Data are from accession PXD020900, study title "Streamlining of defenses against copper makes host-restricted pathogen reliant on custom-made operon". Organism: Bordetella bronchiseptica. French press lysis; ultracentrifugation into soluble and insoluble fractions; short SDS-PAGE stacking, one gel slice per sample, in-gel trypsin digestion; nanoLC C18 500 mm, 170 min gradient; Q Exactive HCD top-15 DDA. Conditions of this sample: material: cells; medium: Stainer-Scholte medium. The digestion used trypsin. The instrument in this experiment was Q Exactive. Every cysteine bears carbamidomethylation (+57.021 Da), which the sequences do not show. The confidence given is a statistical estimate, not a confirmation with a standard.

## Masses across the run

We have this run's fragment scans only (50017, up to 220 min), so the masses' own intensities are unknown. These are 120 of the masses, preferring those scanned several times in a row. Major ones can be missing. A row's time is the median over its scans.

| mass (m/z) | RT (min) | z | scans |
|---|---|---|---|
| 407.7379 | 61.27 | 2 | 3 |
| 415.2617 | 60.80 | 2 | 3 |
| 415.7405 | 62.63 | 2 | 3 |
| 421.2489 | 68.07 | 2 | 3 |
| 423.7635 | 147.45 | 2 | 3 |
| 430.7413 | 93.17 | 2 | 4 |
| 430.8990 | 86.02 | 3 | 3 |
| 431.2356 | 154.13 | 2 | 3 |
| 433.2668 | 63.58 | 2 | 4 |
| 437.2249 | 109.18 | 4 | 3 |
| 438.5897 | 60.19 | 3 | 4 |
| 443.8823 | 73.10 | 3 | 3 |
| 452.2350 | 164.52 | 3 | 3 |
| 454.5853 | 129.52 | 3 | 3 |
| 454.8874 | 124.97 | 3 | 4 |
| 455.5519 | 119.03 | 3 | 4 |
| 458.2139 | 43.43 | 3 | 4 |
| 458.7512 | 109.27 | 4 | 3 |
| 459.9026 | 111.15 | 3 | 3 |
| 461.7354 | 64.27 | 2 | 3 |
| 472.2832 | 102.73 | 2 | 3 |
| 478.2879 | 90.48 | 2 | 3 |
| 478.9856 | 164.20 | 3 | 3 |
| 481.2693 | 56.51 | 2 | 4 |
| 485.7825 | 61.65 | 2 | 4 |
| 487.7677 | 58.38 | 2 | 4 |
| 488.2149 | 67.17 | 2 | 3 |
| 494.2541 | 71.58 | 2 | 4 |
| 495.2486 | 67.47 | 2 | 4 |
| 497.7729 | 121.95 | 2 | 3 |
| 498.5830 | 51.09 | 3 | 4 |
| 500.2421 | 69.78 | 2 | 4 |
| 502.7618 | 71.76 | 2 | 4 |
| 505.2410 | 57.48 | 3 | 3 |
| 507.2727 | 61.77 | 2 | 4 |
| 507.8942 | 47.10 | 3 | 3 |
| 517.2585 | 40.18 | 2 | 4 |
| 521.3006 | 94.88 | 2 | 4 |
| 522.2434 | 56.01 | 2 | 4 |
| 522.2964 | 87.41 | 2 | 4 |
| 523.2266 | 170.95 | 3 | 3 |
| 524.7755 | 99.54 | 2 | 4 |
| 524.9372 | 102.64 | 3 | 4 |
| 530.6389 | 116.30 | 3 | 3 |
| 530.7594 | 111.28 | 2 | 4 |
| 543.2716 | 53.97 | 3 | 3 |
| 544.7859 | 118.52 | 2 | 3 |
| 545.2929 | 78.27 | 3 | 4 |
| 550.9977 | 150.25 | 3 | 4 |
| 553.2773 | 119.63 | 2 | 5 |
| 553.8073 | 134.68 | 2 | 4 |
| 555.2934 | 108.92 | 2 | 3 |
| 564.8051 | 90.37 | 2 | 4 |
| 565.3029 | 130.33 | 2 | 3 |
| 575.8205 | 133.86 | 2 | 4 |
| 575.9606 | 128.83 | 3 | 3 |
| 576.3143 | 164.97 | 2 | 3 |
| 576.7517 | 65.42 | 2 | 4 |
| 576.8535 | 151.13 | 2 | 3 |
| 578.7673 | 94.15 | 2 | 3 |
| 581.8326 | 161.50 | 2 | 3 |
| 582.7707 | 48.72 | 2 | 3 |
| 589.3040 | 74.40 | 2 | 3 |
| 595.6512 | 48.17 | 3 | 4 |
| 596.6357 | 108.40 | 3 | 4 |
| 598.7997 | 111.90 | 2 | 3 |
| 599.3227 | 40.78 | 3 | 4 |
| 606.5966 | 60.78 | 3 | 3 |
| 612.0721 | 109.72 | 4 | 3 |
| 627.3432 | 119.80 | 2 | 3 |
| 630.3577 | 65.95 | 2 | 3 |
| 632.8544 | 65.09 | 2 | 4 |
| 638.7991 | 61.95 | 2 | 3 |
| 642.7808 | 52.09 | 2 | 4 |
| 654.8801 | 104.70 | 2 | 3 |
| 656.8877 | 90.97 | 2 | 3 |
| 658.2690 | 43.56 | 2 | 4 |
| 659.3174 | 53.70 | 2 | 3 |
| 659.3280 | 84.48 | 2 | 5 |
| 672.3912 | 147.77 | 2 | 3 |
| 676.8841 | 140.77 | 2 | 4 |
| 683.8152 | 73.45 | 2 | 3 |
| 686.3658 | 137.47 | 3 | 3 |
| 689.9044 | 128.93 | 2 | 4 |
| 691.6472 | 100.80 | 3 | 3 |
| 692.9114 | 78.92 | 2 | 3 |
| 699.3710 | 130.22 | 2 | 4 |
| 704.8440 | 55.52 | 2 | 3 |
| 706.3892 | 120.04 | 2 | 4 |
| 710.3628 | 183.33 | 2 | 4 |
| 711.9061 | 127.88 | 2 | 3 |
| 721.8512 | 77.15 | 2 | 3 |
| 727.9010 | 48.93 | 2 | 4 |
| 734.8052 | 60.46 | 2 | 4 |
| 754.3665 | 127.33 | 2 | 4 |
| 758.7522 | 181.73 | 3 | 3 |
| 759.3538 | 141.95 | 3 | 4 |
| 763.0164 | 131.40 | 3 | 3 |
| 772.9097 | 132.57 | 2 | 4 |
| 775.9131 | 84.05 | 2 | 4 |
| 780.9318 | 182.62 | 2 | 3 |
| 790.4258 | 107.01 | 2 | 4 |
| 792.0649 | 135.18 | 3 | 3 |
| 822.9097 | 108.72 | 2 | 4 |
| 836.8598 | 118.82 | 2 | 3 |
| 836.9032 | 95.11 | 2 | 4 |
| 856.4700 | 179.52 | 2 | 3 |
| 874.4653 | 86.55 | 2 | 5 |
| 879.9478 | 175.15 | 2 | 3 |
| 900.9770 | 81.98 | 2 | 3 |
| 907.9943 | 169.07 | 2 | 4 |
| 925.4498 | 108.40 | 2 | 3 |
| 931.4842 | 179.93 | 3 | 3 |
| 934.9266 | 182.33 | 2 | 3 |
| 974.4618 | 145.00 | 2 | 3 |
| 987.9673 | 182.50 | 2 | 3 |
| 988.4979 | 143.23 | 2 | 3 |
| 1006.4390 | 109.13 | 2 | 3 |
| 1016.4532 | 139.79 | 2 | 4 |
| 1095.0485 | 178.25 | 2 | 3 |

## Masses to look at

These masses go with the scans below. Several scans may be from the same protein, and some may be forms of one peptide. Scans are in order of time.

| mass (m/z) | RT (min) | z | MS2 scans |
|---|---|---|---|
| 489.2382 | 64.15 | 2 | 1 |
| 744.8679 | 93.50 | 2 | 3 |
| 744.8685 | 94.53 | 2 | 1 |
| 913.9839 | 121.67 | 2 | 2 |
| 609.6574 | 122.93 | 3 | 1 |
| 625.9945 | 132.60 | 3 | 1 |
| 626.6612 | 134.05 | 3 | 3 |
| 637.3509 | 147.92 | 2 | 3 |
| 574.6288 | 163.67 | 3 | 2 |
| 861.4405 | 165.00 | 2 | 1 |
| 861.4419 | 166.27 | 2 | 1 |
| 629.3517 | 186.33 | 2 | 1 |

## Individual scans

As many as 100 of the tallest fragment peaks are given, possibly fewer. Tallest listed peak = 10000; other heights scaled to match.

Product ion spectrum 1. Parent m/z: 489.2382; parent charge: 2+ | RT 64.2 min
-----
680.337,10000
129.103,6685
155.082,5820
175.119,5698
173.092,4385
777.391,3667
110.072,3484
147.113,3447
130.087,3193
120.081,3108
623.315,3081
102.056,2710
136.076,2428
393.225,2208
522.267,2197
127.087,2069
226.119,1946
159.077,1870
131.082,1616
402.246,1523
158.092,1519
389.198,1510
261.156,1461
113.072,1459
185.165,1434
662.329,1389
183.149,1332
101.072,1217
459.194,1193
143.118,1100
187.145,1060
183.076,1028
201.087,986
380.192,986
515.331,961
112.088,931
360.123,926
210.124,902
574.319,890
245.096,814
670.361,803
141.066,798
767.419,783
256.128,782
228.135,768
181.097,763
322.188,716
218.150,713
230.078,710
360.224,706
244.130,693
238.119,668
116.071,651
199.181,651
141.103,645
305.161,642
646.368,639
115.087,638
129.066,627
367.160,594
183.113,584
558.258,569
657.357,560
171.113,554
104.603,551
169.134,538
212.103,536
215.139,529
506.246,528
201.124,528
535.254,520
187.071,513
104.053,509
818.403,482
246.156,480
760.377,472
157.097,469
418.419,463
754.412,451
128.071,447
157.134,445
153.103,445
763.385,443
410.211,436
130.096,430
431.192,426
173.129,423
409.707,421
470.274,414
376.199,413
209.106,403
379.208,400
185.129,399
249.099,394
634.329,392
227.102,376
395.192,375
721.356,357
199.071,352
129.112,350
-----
Suggested sequence: EAPGTEAFR (0.99)
Source protein: Tim44-like domain protein (L490_4290, A0ABR4RJH2)
Matched peaks:
- y1+, 175.119
- y2+, 322.188
- y3+, 393.225
- y4+, 522.267
- y5+, 623.315
- y6+, 680.337
- y7+, 777.391
- y7++, 389.198
- b2+, 201.087
- y1-NH3+, 158.092
- y2-NH3+, 305.161
- y3-NH3+, 376.199
- y6-H2O+, 662.329
- y7-H2O++, 380.192
- b2-H2O+, 183.076
- a1+, 102.056
- a2+, 173.092
- int(APG), 226.119
- immonium R-NH3, 112.088
- immonium F, 120.081
- immonium R, 129.112
Likely interfering peptide: GTPM(ox)DVVNK, charge 2, m/z 488.74; its peaks: y1+ 147.113, b2+ 159.077, b3+ 256.128, y2+ 261.156, y3+ 360.224, y5+ 574.319, y6+ 721.356, y7+ 818.403

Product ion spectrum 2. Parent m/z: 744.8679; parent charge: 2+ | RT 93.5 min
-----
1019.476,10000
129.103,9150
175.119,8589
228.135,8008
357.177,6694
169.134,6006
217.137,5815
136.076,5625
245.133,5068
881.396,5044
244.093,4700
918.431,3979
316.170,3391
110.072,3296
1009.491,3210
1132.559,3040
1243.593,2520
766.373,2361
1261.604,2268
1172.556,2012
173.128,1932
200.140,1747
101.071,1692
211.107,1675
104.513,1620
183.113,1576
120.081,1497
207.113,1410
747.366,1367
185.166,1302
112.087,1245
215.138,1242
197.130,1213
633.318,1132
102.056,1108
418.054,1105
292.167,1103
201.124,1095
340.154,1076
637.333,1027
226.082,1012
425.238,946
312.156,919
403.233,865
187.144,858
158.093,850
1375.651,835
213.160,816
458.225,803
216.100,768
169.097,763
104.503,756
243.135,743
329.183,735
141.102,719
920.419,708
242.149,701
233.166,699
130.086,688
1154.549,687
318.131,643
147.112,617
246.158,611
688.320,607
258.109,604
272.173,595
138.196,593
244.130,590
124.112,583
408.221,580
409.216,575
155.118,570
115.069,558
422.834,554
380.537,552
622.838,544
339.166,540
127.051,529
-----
Suggested sequence: INEITGNNTELDR (0.99)
Source protein: 3-beta hydroxysteroid dehydrogenase/isomerase family protein (L490_4997, A0ABR4RFC8)
Matched peaks:
- y1+, 175.119
- y3+, 403.233
- y5+, 633.318
- y6+, 747.366
- y8+, 918.431
- y9+, 1019.476
- y10+, 1132.559
- y11+, 1261.604
- y12+, 1375.651
- y12++, 688.320
- b2+, 228.135
- b3+, 357.177
- y1-NH3+, 158.093
- y11-H2O+, 1243.593
- b2-NH3+, 211.107
- b3-H2O+, 339.166
- b3-NH3+, 340.154
- a2+, 200.140
- a3+, 329.183
- int(NEIT), 458.225
- immonium E, 102.056
- immonium R-NH3, 112.087

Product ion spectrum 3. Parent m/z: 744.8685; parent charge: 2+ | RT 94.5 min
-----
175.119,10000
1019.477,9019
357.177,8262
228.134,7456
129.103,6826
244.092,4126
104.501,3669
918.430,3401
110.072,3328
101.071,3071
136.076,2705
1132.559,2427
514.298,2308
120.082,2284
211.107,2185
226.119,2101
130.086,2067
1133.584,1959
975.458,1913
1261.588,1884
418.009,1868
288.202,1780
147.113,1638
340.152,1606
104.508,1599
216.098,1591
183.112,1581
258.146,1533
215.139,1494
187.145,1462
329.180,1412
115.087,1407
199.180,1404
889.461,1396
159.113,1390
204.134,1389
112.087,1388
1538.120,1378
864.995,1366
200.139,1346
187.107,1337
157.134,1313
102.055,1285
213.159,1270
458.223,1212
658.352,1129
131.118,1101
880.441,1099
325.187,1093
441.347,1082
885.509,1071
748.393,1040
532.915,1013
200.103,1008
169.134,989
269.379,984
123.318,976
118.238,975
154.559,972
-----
Same precursor as scan 2. The peaks in common include scan 2's b2+, b3+, y1+, y8+, y9+ and y10+.
Suggested sequence: INEITGNNTELDR (0.90)
Source protein: 3-beta hydroxysteroid dehydrogenase/isomerase family protein (L490_4997, A0ABR4RFC8)
Matched peaks:
- y1+, 175.119
- y8+, 918.430
- y9+, 1019.477
- y10+, 1132.559
- b2+, 228.134
- b3+, 357.177
- b2-NH3+, 211.107
- b3-NH3+, 340.152
- a2+, 200.139
- a3+, 329.180
- int(NEIT), 458.223
- immonium E, 102.055
- immonium R-NH3, 112.087

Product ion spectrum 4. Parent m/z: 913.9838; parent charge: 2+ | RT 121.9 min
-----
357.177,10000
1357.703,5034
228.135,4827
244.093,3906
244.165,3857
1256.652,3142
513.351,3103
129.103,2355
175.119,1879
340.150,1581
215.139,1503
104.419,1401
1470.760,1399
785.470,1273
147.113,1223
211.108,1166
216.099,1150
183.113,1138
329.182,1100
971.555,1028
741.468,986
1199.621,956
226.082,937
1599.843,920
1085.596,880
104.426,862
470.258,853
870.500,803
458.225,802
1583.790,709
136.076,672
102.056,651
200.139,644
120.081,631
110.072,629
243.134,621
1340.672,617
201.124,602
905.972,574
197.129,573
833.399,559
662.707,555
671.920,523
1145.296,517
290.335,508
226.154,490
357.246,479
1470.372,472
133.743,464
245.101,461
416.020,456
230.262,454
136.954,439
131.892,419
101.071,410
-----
Compared with scan 3, the neutral mass is about 338.23 Da heavier. The peaks in common include scan 3's b2+ and b3+. Moved by the same mass: that scan's y1+ to 513.351 (y4+ here), y8+ to 1256.652 (y11+ here), y9+ to 1357.703 (y12+ here).
Suggested sequence: INEITGNNTELDRLPK (0.99)
Source protein: 3-beta hydroxysteroid dehydrogenase/isomerase family protein (L490_4997, A0ABR4RFC8)
Matched peaks:
- y1+, 147.113
- y2+, 244.165
- y3+, 357.246
- y4+, 513.351
- y6+, 741.468
- y7+, 870.500
- y8+, 971.555
- y9+, 1085.596
- y10+, 1199.621
- y11+, 1256.652
- y12+, 1357.703
- y14+, 1599.843
- b2+, 228.135
- b3+, 357.177
- b4+, 470.258
- b14+, 1583.790
- y1-H2O+, 129.103
- y2-H2O+, 226.154
- y12-NH3+, 1340.672
- b2-NH3+, 211.108
- b3-NH3+, 340.150
- a2+, 200.139
- a3+, 329.182
- int(IT-H2O), 197.129
- int(IT), 215.139
- int(NT), 216.099
- int(NE-H2O), 226.082
- int(EI), 243.134
- int(NE), 244.093
- int(NEIT), 458.225
- immonium E, 102.056

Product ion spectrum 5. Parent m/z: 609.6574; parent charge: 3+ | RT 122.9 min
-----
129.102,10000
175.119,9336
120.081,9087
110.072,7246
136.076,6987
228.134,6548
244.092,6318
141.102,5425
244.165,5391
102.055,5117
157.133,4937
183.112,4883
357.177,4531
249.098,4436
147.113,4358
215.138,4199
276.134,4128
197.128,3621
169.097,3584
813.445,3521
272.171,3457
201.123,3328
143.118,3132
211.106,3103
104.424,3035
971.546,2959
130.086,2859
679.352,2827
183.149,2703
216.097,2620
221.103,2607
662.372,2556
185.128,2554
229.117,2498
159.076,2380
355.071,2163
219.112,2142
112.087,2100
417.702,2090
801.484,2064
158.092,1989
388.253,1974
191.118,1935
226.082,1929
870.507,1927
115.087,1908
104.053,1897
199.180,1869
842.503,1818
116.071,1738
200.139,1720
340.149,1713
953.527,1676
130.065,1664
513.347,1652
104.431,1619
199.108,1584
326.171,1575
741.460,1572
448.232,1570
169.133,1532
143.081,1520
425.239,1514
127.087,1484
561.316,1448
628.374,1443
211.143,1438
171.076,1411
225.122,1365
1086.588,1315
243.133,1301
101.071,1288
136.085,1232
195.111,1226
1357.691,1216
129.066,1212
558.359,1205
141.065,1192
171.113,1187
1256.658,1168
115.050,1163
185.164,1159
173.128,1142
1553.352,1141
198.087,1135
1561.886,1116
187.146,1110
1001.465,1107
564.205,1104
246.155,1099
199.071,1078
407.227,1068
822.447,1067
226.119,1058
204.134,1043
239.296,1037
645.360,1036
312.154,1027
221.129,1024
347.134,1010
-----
The same neutral mass as scan 4, in a different charge state. Shared peaks include that scan's y1+, y2+, y4+, y6+, y7+, y8+, y11+ and y12+.
Suggested sequence: INEITGNNTELDRLPK (0.99)
Source protein: 3-beta hydroxysteroid dehydrogenase/isomerase family protein (L490_4997, A0ABR4RFC8)
Matched peaks:
- y1+, 147.113
- y2+, 244.165
- y4+, 513.347
- y5+, 628.374
- y6+, 741.460
- y7+, 870.507
- y8+, 971.546
- y11+, 1256.658
- y12+, 1357.691
- y12++, 679.352
- b2+, 228.134
- b3+, 357.177
- y1-H2O+, 129.102
- y1-NH3+, 130.086
- y8-H2O+, 953.527
- b2-NH3+, 211.106
- b3-NH3+, 340.149
- a2+, 200.139
- immonium E, 102.055
- immonium R-NH3, 112.087

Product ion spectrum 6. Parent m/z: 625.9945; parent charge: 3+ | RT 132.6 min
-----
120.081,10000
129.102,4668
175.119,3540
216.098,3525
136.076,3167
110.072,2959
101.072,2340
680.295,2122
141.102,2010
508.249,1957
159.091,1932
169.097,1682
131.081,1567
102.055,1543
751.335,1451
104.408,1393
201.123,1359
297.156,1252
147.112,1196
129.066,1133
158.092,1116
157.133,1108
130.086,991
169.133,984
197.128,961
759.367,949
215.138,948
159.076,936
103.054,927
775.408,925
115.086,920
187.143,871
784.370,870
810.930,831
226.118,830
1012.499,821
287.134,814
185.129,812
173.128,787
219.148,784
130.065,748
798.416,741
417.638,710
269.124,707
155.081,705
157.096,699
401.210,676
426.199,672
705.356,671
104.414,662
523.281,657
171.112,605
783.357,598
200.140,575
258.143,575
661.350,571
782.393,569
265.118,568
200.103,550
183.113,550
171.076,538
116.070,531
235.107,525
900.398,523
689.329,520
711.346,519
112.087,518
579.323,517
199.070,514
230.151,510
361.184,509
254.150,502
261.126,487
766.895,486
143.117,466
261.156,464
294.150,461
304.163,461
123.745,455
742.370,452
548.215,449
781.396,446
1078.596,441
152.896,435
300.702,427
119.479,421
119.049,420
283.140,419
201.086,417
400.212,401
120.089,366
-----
Suggested sequence: SAPAQTYLFVPGSRPER (0.95)
Source protein: HpcH/HpaI aldolase/citrate lyase family protein (L490_0098, A0ABR4RJC0)
Matched peaks:
- y1+, 175.119
- y2+, 304.163
- y3+, 401.210
- y7+, 798.416
- y10++, 579.323
- y13++, 775.408
- y14++, 810.930
- b2+, 159.076
- y1-NH3+, 158.092
- y2-NH3+, 287.134
- y7-NH3+, 781.396
- y13-NH3++, 766.895
- a2+, 131.081
- int(VPG), 254.150
- int(PAQ), 297.156
- immonium Q, 101.072
- immonium E, 102.055
- immonium R-NH3, 112.087
- immonium F, 120.081
- immonium Y, 136.076

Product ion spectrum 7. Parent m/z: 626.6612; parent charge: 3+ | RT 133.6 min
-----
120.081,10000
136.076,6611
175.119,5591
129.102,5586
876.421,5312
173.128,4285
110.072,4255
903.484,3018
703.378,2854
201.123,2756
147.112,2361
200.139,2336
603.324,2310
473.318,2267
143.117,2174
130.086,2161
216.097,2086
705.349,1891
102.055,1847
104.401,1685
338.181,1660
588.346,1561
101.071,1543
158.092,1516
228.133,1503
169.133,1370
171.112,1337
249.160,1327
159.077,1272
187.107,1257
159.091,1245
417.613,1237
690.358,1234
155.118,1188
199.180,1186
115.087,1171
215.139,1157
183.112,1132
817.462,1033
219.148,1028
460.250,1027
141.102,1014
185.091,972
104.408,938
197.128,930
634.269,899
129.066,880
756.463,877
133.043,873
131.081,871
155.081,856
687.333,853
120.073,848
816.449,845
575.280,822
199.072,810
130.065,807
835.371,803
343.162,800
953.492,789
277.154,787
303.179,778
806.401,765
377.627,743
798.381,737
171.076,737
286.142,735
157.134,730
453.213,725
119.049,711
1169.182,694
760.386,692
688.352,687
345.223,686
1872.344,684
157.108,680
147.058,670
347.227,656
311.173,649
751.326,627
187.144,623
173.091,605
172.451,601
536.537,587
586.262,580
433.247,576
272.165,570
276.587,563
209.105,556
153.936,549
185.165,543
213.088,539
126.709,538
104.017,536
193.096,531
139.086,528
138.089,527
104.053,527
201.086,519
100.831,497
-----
Suggested sequence: RELGFSADVSIDDGLRK (0.99)
Source protein: 3-beta hydroxysteroid dehydrogenase/isomerase family protein (L490_4997, A0ABR4RFC8)
Matched peaks:
- y1+, 147.112
- y4+, 473.318
- y5+, 588.346
- y6+, 703.378
- y7+, 816.449
- y8+, 903.484
- b5+, 603.324
- b6+, 690.358
- b8+, 876.421
- y1-H2O+, 129.102
- y1-NH3+, 130.086
- y3-NH3++, 200.139
- int(ADV), 286.142
- immonium E, 102.055
- immonium F, 120.081

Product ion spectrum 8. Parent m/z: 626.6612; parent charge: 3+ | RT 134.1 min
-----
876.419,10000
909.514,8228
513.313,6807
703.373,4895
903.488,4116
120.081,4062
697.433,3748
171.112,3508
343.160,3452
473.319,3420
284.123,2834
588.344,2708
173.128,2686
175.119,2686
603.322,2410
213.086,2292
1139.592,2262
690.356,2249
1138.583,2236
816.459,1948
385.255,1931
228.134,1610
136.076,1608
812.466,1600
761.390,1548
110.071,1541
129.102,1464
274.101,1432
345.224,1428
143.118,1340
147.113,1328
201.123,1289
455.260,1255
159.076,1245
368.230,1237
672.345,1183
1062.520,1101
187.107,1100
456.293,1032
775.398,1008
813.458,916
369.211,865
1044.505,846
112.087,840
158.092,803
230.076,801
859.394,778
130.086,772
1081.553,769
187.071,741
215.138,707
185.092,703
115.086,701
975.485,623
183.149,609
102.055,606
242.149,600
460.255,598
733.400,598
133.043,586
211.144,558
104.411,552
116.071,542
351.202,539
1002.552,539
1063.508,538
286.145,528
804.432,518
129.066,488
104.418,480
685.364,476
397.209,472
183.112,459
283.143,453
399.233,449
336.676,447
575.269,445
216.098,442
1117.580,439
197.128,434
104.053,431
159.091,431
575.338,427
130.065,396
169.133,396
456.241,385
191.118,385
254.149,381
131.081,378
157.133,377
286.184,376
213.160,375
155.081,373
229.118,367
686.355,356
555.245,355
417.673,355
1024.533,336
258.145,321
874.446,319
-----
Same precursor as scan 7. Shared peaks include that scan's b6+, b8+, y1+, y4+, y5+, y6+, y7+ and y8+.
Suggested sequence: RELGFSADVSIDDGLRK (0.99)
Source protein: 3-beta hydroxysteroid dehydrogenase/isomerase family protein (L490_4997, A0ABR4RFC8)
Matched peaks:
- y1+, 147.113
- y4+, 473.319
- y5+, 588.344
- y6+, 703.373
- y7+, 816.459
- y8+, 903.488
- y9+, 1002.552
- y10+, 1117.580
- b3+, 399.233
- b5+, 603.322
- b6+, 690.356
- b7+, 761.390
- b8+, 876.419
- b9+, 975.485
- b10+, 1062.520
- y1-H2O+, 129.102
- y1-NH3+, 130.086
- y2-NH3+, 286.184
- y4-NH3+, 456.293
- y6-H2O+, 685.364
- b3-H2O++, 191.118
- b6-H2O+, 672.345
- b6-H2O++, 336.676
- b8-NH3+, 859.394
- b10-H2O+, 1044.505
- a7+, 733.400
- int(SAD), 274.101
- immonium E, 102.055
- immonium R-NH3, 112.087
- immonium F, 120.081

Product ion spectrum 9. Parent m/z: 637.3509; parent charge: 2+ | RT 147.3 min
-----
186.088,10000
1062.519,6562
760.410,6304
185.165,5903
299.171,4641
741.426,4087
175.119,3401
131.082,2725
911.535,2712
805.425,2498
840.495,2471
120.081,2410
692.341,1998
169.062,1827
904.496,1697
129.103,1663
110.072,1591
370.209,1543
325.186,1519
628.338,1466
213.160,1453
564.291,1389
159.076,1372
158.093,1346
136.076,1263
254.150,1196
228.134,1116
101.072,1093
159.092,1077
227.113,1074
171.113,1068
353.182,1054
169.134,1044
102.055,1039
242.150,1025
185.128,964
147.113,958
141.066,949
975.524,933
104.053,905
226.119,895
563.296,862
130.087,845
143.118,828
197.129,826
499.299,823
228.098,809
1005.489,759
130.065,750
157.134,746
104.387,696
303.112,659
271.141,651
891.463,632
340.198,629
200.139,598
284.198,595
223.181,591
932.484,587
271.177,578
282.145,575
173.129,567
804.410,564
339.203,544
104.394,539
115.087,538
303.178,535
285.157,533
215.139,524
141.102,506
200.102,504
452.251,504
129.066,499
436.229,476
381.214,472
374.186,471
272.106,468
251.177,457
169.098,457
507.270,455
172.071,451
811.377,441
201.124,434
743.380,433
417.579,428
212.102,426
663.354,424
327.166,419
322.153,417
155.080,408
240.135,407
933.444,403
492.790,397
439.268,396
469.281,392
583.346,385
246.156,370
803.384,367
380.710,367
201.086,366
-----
Suggested sequence: ANLAVIEQIM(ox)R (0.99)
Source protein: 3-beta hydroxysteroid dehydrogenase/isomerase family protein (L490_4997, A0ABR4RFC8)
Matched peaks:
- y1+, 175.119
- y2+, 322.153
- y4+, 563.296
- y5+, 692.341
- y6+, 805.425
- y7+, 904.496
- y8+, 975.524
- b2+, 186.088
- b3+, 299.171
- b4+, 370.209
- b5+, 469.281
- y4-CH4SO+, 499.299
- y5-CH4SO+, 628.338
- y6-CH4SO+, 741.426
- y7-CH4SO+, 840.495
- y8-CH4SO+, 911.535
- b2-NH3+, 169.062
- b3-NH3+, 282.145
- b4-NH3+, 353.182
- b5-NH3+, 452.251
- a2+, 158.093
- a3+, 271.177
- int(LAV), 284.198
- immonium Q, 101.072
- immonium E, 102.055
- immonium M, 104.053
Likely interfering peptide: VIGGGMPVGAFGGR, charge 2, m/z 637.83; its peaks: b2+ 213.160, y4+ 436.229, y5+ 507.270, y6+ 564.291, y7+ 663.354, y8+ 760.410, y11+ 1005.489, y12+ 1062.519

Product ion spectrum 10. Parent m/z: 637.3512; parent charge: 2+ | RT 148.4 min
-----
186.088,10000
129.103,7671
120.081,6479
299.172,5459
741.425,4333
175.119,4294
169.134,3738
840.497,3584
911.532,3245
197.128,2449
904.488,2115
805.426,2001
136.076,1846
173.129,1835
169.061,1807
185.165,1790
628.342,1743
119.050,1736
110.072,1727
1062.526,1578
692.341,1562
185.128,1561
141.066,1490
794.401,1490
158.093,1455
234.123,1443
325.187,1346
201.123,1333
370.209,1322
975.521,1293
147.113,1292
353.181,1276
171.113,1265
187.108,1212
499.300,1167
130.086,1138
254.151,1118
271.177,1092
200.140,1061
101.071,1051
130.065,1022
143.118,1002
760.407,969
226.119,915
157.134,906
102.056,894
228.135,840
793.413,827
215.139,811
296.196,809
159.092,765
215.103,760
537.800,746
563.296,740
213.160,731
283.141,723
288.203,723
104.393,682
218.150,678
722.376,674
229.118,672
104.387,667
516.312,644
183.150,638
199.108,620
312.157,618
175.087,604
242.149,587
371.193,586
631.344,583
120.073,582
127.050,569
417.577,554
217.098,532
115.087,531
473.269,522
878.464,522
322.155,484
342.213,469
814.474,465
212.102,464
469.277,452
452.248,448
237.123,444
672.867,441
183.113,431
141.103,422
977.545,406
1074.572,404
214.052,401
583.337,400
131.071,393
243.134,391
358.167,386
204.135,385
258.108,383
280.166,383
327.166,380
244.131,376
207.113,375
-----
The same precursor as scan 9. The peaks in common include scan 9's b5+, y1+, y2+, y4+, y5+, y6+, y7+ and y8+.
Suggested sequence: ANLAVIEQIM(ox)R (0.99)
Source protein: 3-beta hydroxysteroid dehydrogenase/isomerase family protein (L490_4997, A0ABR4RFC8)
Matched peaks:
- y1+, 175.119
- y2+, 322.155
- y4+, 563.296
- y5+, 692.341
- y6+, 805.426
- y7+, 904.488
- y8+, 975.521
- b2+, 186.088
- b3+, 299.172
- b4+, 370.209
- b5+, 469.277
- y4-CH4SO+, 499.300
- y6-CH4SO+, 741.425
- y7-CH4SO+, 840.497
- y8-CH4SO+, 911.532
- b2-NH3+, 169.061
- b4-NH3+, 353.181
- b5-NH3+, 452.248
- a2+, 158.093
- a3+, 271.177
- a4+, 342.213
- precursor-H2O++, 628.342
- int(IEQ), 371.193
- immonium Q, 101.071
- immonium E, 102.056

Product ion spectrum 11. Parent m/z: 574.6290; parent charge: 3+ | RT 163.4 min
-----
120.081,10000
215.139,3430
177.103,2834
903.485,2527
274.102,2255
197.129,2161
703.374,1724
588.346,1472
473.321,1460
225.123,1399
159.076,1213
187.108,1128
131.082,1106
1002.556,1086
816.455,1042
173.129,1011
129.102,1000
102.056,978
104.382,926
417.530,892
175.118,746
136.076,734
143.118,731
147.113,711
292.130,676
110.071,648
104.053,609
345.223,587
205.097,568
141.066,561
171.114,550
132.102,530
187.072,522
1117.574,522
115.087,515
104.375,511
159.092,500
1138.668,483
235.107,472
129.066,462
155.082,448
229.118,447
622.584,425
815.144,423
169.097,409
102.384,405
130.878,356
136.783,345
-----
Compared with scan 7, the neutral mass is about 156.10 Da lighter. The peaks in common include scan 7's y1+, y4+, y5+, y6+, y7+ and y8+.
Suggested sequence: ELGFSADVSIDDGLRK (0.99)
Source protein: 3-beta hydroxysteroid dehydrogenase/isomerase family protein (L490_4997, A0ABR4RFC8)
Matched peaks:
- y1+, 147.113
- y4+, 473.321
- y5+, 588.346
- y6+, 703.374
- y7+, 816.455
- y8+, 903.485
- y9+, 1002.556
- y10+, 1117.574
- y1-H2O+, 129.102
- b2-H2O+, 225.123
- a1+, 102.056
- a2+, 215.139
- int(SA-CO), 131.082
- int(SA-H2O), 141.066
- int(LG-CO), 143.118
- int(SA), 159.076
- int(VS-H2O), 169.097
- int(LG), 171.114
- int(GF-CO), 177.103
- int(AD), 187.072
- int(VS), 187.108
- int(GF), 205.097
- int(ID), 229.118
- int(FS), 235.107
- int(SAD), 274.102
- int(GFS), 292.130
- immonium F, 120.081

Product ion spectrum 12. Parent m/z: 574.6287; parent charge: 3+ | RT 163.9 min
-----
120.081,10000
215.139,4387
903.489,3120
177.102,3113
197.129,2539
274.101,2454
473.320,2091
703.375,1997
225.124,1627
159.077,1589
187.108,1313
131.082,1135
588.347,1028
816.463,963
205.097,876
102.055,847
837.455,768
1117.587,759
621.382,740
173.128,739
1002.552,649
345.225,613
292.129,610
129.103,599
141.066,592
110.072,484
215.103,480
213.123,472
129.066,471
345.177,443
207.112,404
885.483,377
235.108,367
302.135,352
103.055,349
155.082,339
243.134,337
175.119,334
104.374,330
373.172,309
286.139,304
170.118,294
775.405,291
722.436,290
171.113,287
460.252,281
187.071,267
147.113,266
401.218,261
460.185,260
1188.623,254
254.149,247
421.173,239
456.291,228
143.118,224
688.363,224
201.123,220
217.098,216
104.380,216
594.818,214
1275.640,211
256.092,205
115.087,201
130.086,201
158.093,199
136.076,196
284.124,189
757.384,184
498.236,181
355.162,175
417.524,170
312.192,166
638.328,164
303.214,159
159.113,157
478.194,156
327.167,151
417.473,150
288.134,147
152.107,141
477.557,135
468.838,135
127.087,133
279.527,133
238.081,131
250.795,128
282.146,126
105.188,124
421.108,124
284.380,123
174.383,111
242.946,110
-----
The same precursor as scan 11. Shared peaks include that scan's y1+, y4+, y5+, y6+, y7+, y8+, y9+ and y10+.
Suggested sequence: ELGFSADVSIDDGLRK (0.99)
Source protein: 3-beta hydroxysteroid dehydrogenase/isomerase family protein (L490_4997, A0ABR4RFC8)
Matched peaks:
- y1+, 147.113
- y2+, 303.214
- y4+, 473.320
- y5+, 588.347
- y6+, 703.375
- y7+, 816.463
- y8+, 903.489
- y9+, 1002.552
- y10+, 1117.587
- y11+, 1188.623
- y11++, 594.818
- y12++, 638.328
- b2+, 243.134
- y1-H2O+, 129.103
- y1-NH3+, 130.086
- y4-NH3+, 456.291
- y8-H2O+, 885.483
- b2-H2O+, 225.124
- b3-H2O+, 282.146
- a1+, 102.055
- a2+, 215.139
- int(SA-CO), 131.082
- int(SA-H2O), 141.066
- int(LG-CO), 143.118
- int(SA), 159.077
- int(VS-CO), 159.113
- int(LG), 171.113
- int(SI-CO), 173.128
- int(GF-CO), 177.102
- int(AD), 187.071
- int(VS), 187.108
- int(SI), 201.123
- int(GF), 205.097
- int(FS-CO), 207.112
- int(DV), 215.103
- int(FS-H2O), 217.098
- int(FS), 235.108
- int(DVS-H2O), 284.124
- int(ADV), 286.139
- int(GFS), 292.129
- int(DVS), 302.135
- int(SADV), 373.172
- int(FSAD), 421.173
- immonium F, 120.081

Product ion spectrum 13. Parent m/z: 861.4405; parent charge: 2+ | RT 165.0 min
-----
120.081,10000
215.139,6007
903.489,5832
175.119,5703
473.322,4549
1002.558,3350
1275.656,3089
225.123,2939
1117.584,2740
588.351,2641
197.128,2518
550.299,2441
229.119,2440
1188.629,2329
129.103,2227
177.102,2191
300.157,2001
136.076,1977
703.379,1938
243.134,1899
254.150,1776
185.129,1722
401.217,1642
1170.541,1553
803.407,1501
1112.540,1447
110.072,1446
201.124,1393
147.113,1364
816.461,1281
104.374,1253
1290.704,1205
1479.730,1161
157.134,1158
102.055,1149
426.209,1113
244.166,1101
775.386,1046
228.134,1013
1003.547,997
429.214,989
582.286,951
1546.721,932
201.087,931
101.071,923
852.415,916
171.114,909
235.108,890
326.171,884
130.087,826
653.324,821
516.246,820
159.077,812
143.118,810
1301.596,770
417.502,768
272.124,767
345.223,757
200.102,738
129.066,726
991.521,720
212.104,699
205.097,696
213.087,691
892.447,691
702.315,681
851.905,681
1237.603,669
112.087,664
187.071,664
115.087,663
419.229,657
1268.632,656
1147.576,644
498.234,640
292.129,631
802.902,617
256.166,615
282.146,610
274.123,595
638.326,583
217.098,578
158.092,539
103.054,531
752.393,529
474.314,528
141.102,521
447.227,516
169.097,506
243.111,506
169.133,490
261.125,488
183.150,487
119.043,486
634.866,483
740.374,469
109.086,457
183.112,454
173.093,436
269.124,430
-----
The same neutral mass as scan 11, in a different charge state, but 2 min later. The peaks in common include that scan's y1+, y4+, y5+, y6+, y7+, y8+, y9+ and y10+.
Suggested sequence: ELGFSADVSIDDGLRK (0.99)
Source protein: 3-beta hydroxysteroid dehydrogenase/isomerase family protein (L490_4997, A0ABR4RFC8)
Matched peaks:
- y1+, 147.113
- y4+, 473.322
- y5+, 588.351
- y6+, 703.379
- y7+, 816.461
- y8+, 903.489
- y9+, 1002.558
- y10+, 1117.584
- y11+, 1188.629
- y12+, 1275.656
- y12++, 638.326
- y14+, 1479.730
- y14++, 740.374
- b2+, 243.134
- b3+, 300.157
- b4+, 447.227
- y1-H2O+, 129.103
- y1-NH3+, 130.087
- y10-H2O++, 550.299
- b2-H2O+, 225.123
- b3-H2O+, 282.146
- b4-H2O+, 429.214
- b5-H2O+, 516.246
- b7-H2O+, 702.315
- a1+, 102.055
- a2+, 215.139
- a4+, 419.229
- int(LG-CO), 143.118
- int(SA), 159.077
- int(LG), 171.114
- int(GF-CO), 177.102
- int(SI-H2O), 183.112
- int(AD), 187.071
- int(SI), 201.124
- int(GF), 205.097
- int(FS-H2O), 217.098
- int(ID), 229.119
- int(FS), 235.108
- int(GFS), 292.129
- immonium R-NH3, 112.087
- immonium F, 120.081
Likely interfering peptide: AIAEAGVTCVVANSFSK, charge 2, m/z 862.44; its peaks: b2+ 185.129, b3+ 256.166, y5+ 582.286, y6+ 653.324, y7+ 752.393, y10+ 1112.540, y12+ 1268.632

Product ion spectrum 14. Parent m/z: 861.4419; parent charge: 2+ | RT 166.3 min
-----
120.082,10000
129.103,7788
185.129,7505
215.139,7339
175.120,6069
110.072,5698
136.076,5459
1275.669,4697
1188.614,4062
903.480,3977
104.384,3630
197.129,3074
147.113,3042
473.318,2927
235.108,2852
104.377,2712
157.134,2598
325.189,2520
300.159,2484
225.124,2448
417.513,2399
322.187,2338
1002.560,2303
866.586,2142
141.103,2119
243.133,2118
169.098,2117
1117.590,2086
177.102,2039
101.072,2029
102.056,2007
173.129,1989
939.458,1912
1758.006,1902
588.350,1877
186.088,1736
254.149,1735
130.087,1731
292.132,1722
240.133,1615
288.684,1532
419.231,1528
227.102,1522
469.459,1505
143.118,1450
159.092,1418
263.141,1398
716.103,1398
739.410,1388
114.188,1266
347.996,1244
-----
The same precursor as scan 13. The peaks in common include scan 13's y1+, y4+, y5+, y8+, y9+, y10+, y11+ and y12+.
Suggested sequence: ELGFSADVSIDDGLRK (0.99)
Source protein: 3-beta hydroxysteroid dehydrogenase/isomerase family protein (L490_4997, A0ABR4RFC8)
Matched peaks:
- y1+, 147.113
- y4+, 473.318
- y5+, 588.350
- y8+, 903.480
- y9+, 1002.560
- y10+, 1117.590
- y11+, 1188.614
- y12+, 1275.669
- b2+, 243.133
- b3+, 300.159
- y1-H2O+, 129.103
- y1-NH3+, 130.087
- b2-H2O+, 225.124
- a1+, 102.056
- a2+, 215.139
- int(GFS), 292.132
- immonium F, 120.082

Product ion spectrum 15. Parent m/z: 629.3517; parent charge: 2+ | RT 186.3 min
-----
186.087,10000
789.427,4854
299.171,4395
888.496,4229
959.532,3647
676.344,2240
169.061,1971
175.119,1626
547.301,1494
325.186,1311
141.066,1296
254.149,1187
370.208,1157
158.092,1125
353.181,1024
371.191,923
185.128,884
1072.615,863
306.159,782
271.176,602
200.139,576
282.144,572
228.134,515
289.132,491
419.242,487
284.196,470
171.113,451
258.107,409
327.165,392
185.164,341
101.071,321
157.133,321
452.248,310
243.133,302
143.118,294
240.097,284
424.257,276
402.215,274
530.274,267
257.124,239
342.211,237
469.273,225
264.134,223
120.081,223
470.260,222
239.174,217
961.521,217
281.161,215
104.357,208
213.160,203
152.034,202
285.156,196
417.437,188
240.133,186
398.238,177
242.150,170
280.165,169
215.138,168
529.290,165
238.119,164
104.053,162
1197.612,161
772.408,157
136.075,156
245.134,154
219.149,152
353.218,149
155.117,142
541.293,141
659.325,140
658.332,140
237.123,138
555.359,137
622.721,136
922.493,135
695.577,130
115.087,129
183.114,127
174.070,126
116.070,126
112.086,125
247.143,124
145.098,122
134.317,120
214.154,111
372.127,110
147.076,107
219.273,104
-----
Relative to scan 9, this peptide measures about 16.00 Da lighter. The peaks in common include scan 9's b2+, b3+, b4+, b5+ and y1+. Shifted by that mass: scan 9's y2+ to 306.159, y4+ to 547.301, y5+ to 676.344, y6+ to 789.427, y7+ to 888.496.
Suggested sequence: ANLAVIEQIMR (0.99)
Source protein: 3-beta hydroxysteroid dehydrogenase/isomerase family protein (L490_4997, A0ABR4RFC8)
Matched peaks:
- y1+, 175.119
- y2+, 306.159
- y3+, 419.242
- y4+, 547.301
- y5+, 676.344
- y6+, 789.427
- y7+, 888.496
- y8+, 959.532
- y9+, 1072.615
- b2+, 186.087
- b3+, 299.171
- b4+, 370.208
- b5+, 469.273
- y2-NH3+, 289.132
- y3-NH3+, 402.215
- y4-H2O+, 529.290
- y4-NH3+, 530.274
- y5-H2O+, 658.332
- y6-NH3+, 772.408
- b2-NH3+, 169.061
- b3-H2O+, 281.161
- b3-NH3+, 282.144
- b4-NH3+, 353.181
- b5-NH3+, 452.248
- a2+, 158.092
- a3+, 271.176
- a4+, 342.211
- int(AV-CO), 143.118
- int(LA-CO), 157.133
- int(AV), 171.113
- int(LA), 185.128
- int(VI-CO), 185.164
- int(NL-CO), 200.139
- int(VI), 213.160
- int(QI-CO), 214.154
- int(IE-CO), 215.138
- int(NL), 228.134
- int(EQ-H2O), 240.097
- int(QI), 242.150
- int(IE), 243.133
- int(EQ), 258.107
- int(LAV), 284.196
- int(IEQ), 371.191
- int(NLAV), 398.238
- int(VIEQ), 470.260
- immonium Q, 101.071
- immonium M, 104.053
- immonium R-NH3, 112.086

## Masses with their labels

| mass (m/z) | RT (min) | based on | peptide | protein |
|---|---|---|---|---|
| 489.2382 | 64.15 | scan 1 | EAPGTEAFR | Tim44-like domain protein (A0ABR4RJH2) |
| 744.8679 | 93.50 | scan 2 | INEITGNNTELDR | 3-beta hydroxysteroid dehydrogenase/isomerase family protein (A0ABR4RFC8) |
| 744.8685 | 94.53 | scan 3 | INEITGNNTELDR | 3-beta hydroxysteroid dehydrogenase/isomerase family protein (A0ABR4RFC8) |
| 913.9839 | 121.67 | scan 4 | INEITGNNTELDRLPK | 3-beta hydroxysteroid dehydrogenase/isomerase family protein (A0ABR4RFC8) |
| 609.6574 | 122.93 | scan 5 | INEITGNNTELDRLPK | 3-beta hydroxysteroid dehydrogenase/isomerase family protein (A0ABR4RFC8) |
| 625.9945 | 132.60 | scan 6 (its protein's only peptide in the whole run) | SAPAQTYLFVPGSRPER | HpcH/HpaI aldolase/citrate lyase family protein (A0ABR4RJC0) (rests on one peptide) |
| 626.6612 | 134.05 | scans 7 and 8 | RELGFSADVSIDDGLRK | 3-beta hydroxysteroid dehydrogenase/isomerase family protein (A0ABR4RFC8) |
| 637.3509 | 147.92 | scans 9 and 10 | ANLAVIEQIM(ox)R | 3-beta hydroxysteroid dehydrogenase/isomerase family protein (A0ABR4RFC8) |
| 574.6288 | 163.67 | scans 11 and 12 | ELGFSADVSIDDGLRK | 3-beta hydroxysteroid dehydrogenase/isomerase family protein (A0ABR4RFC8) |
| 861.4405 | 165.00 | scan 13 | ELGFSADVSIDDGLRK | 3-beta hydroxysteroid dehydrogenase/isomerase family protein (A0ABR4RFC8) |
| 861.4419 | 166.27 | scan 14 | ELGFSADVSIDDGLRK | 3-beta hydroxysteroid dehydrogenase/isomerase family protein (A0ABR4RFC8) |
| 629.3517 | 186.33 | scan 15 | ANLAVIEQIMR | 3-beta hydroxysteroid dehydrogenase/isomerase family protein (A0ABR4RFC8) |

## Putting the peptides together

- Scans 2, 3, 4, 5, 7, 8, 9, 10, 11, 12, 13, 14 and 15: 5 peptides of 3-beta hydroxysteroid dehydrogenase/isomerase family protein (L490_4997, A0ABR4RFC8). These scans cover residues 276-291, 309-325 and 332-342 of its 353 residues.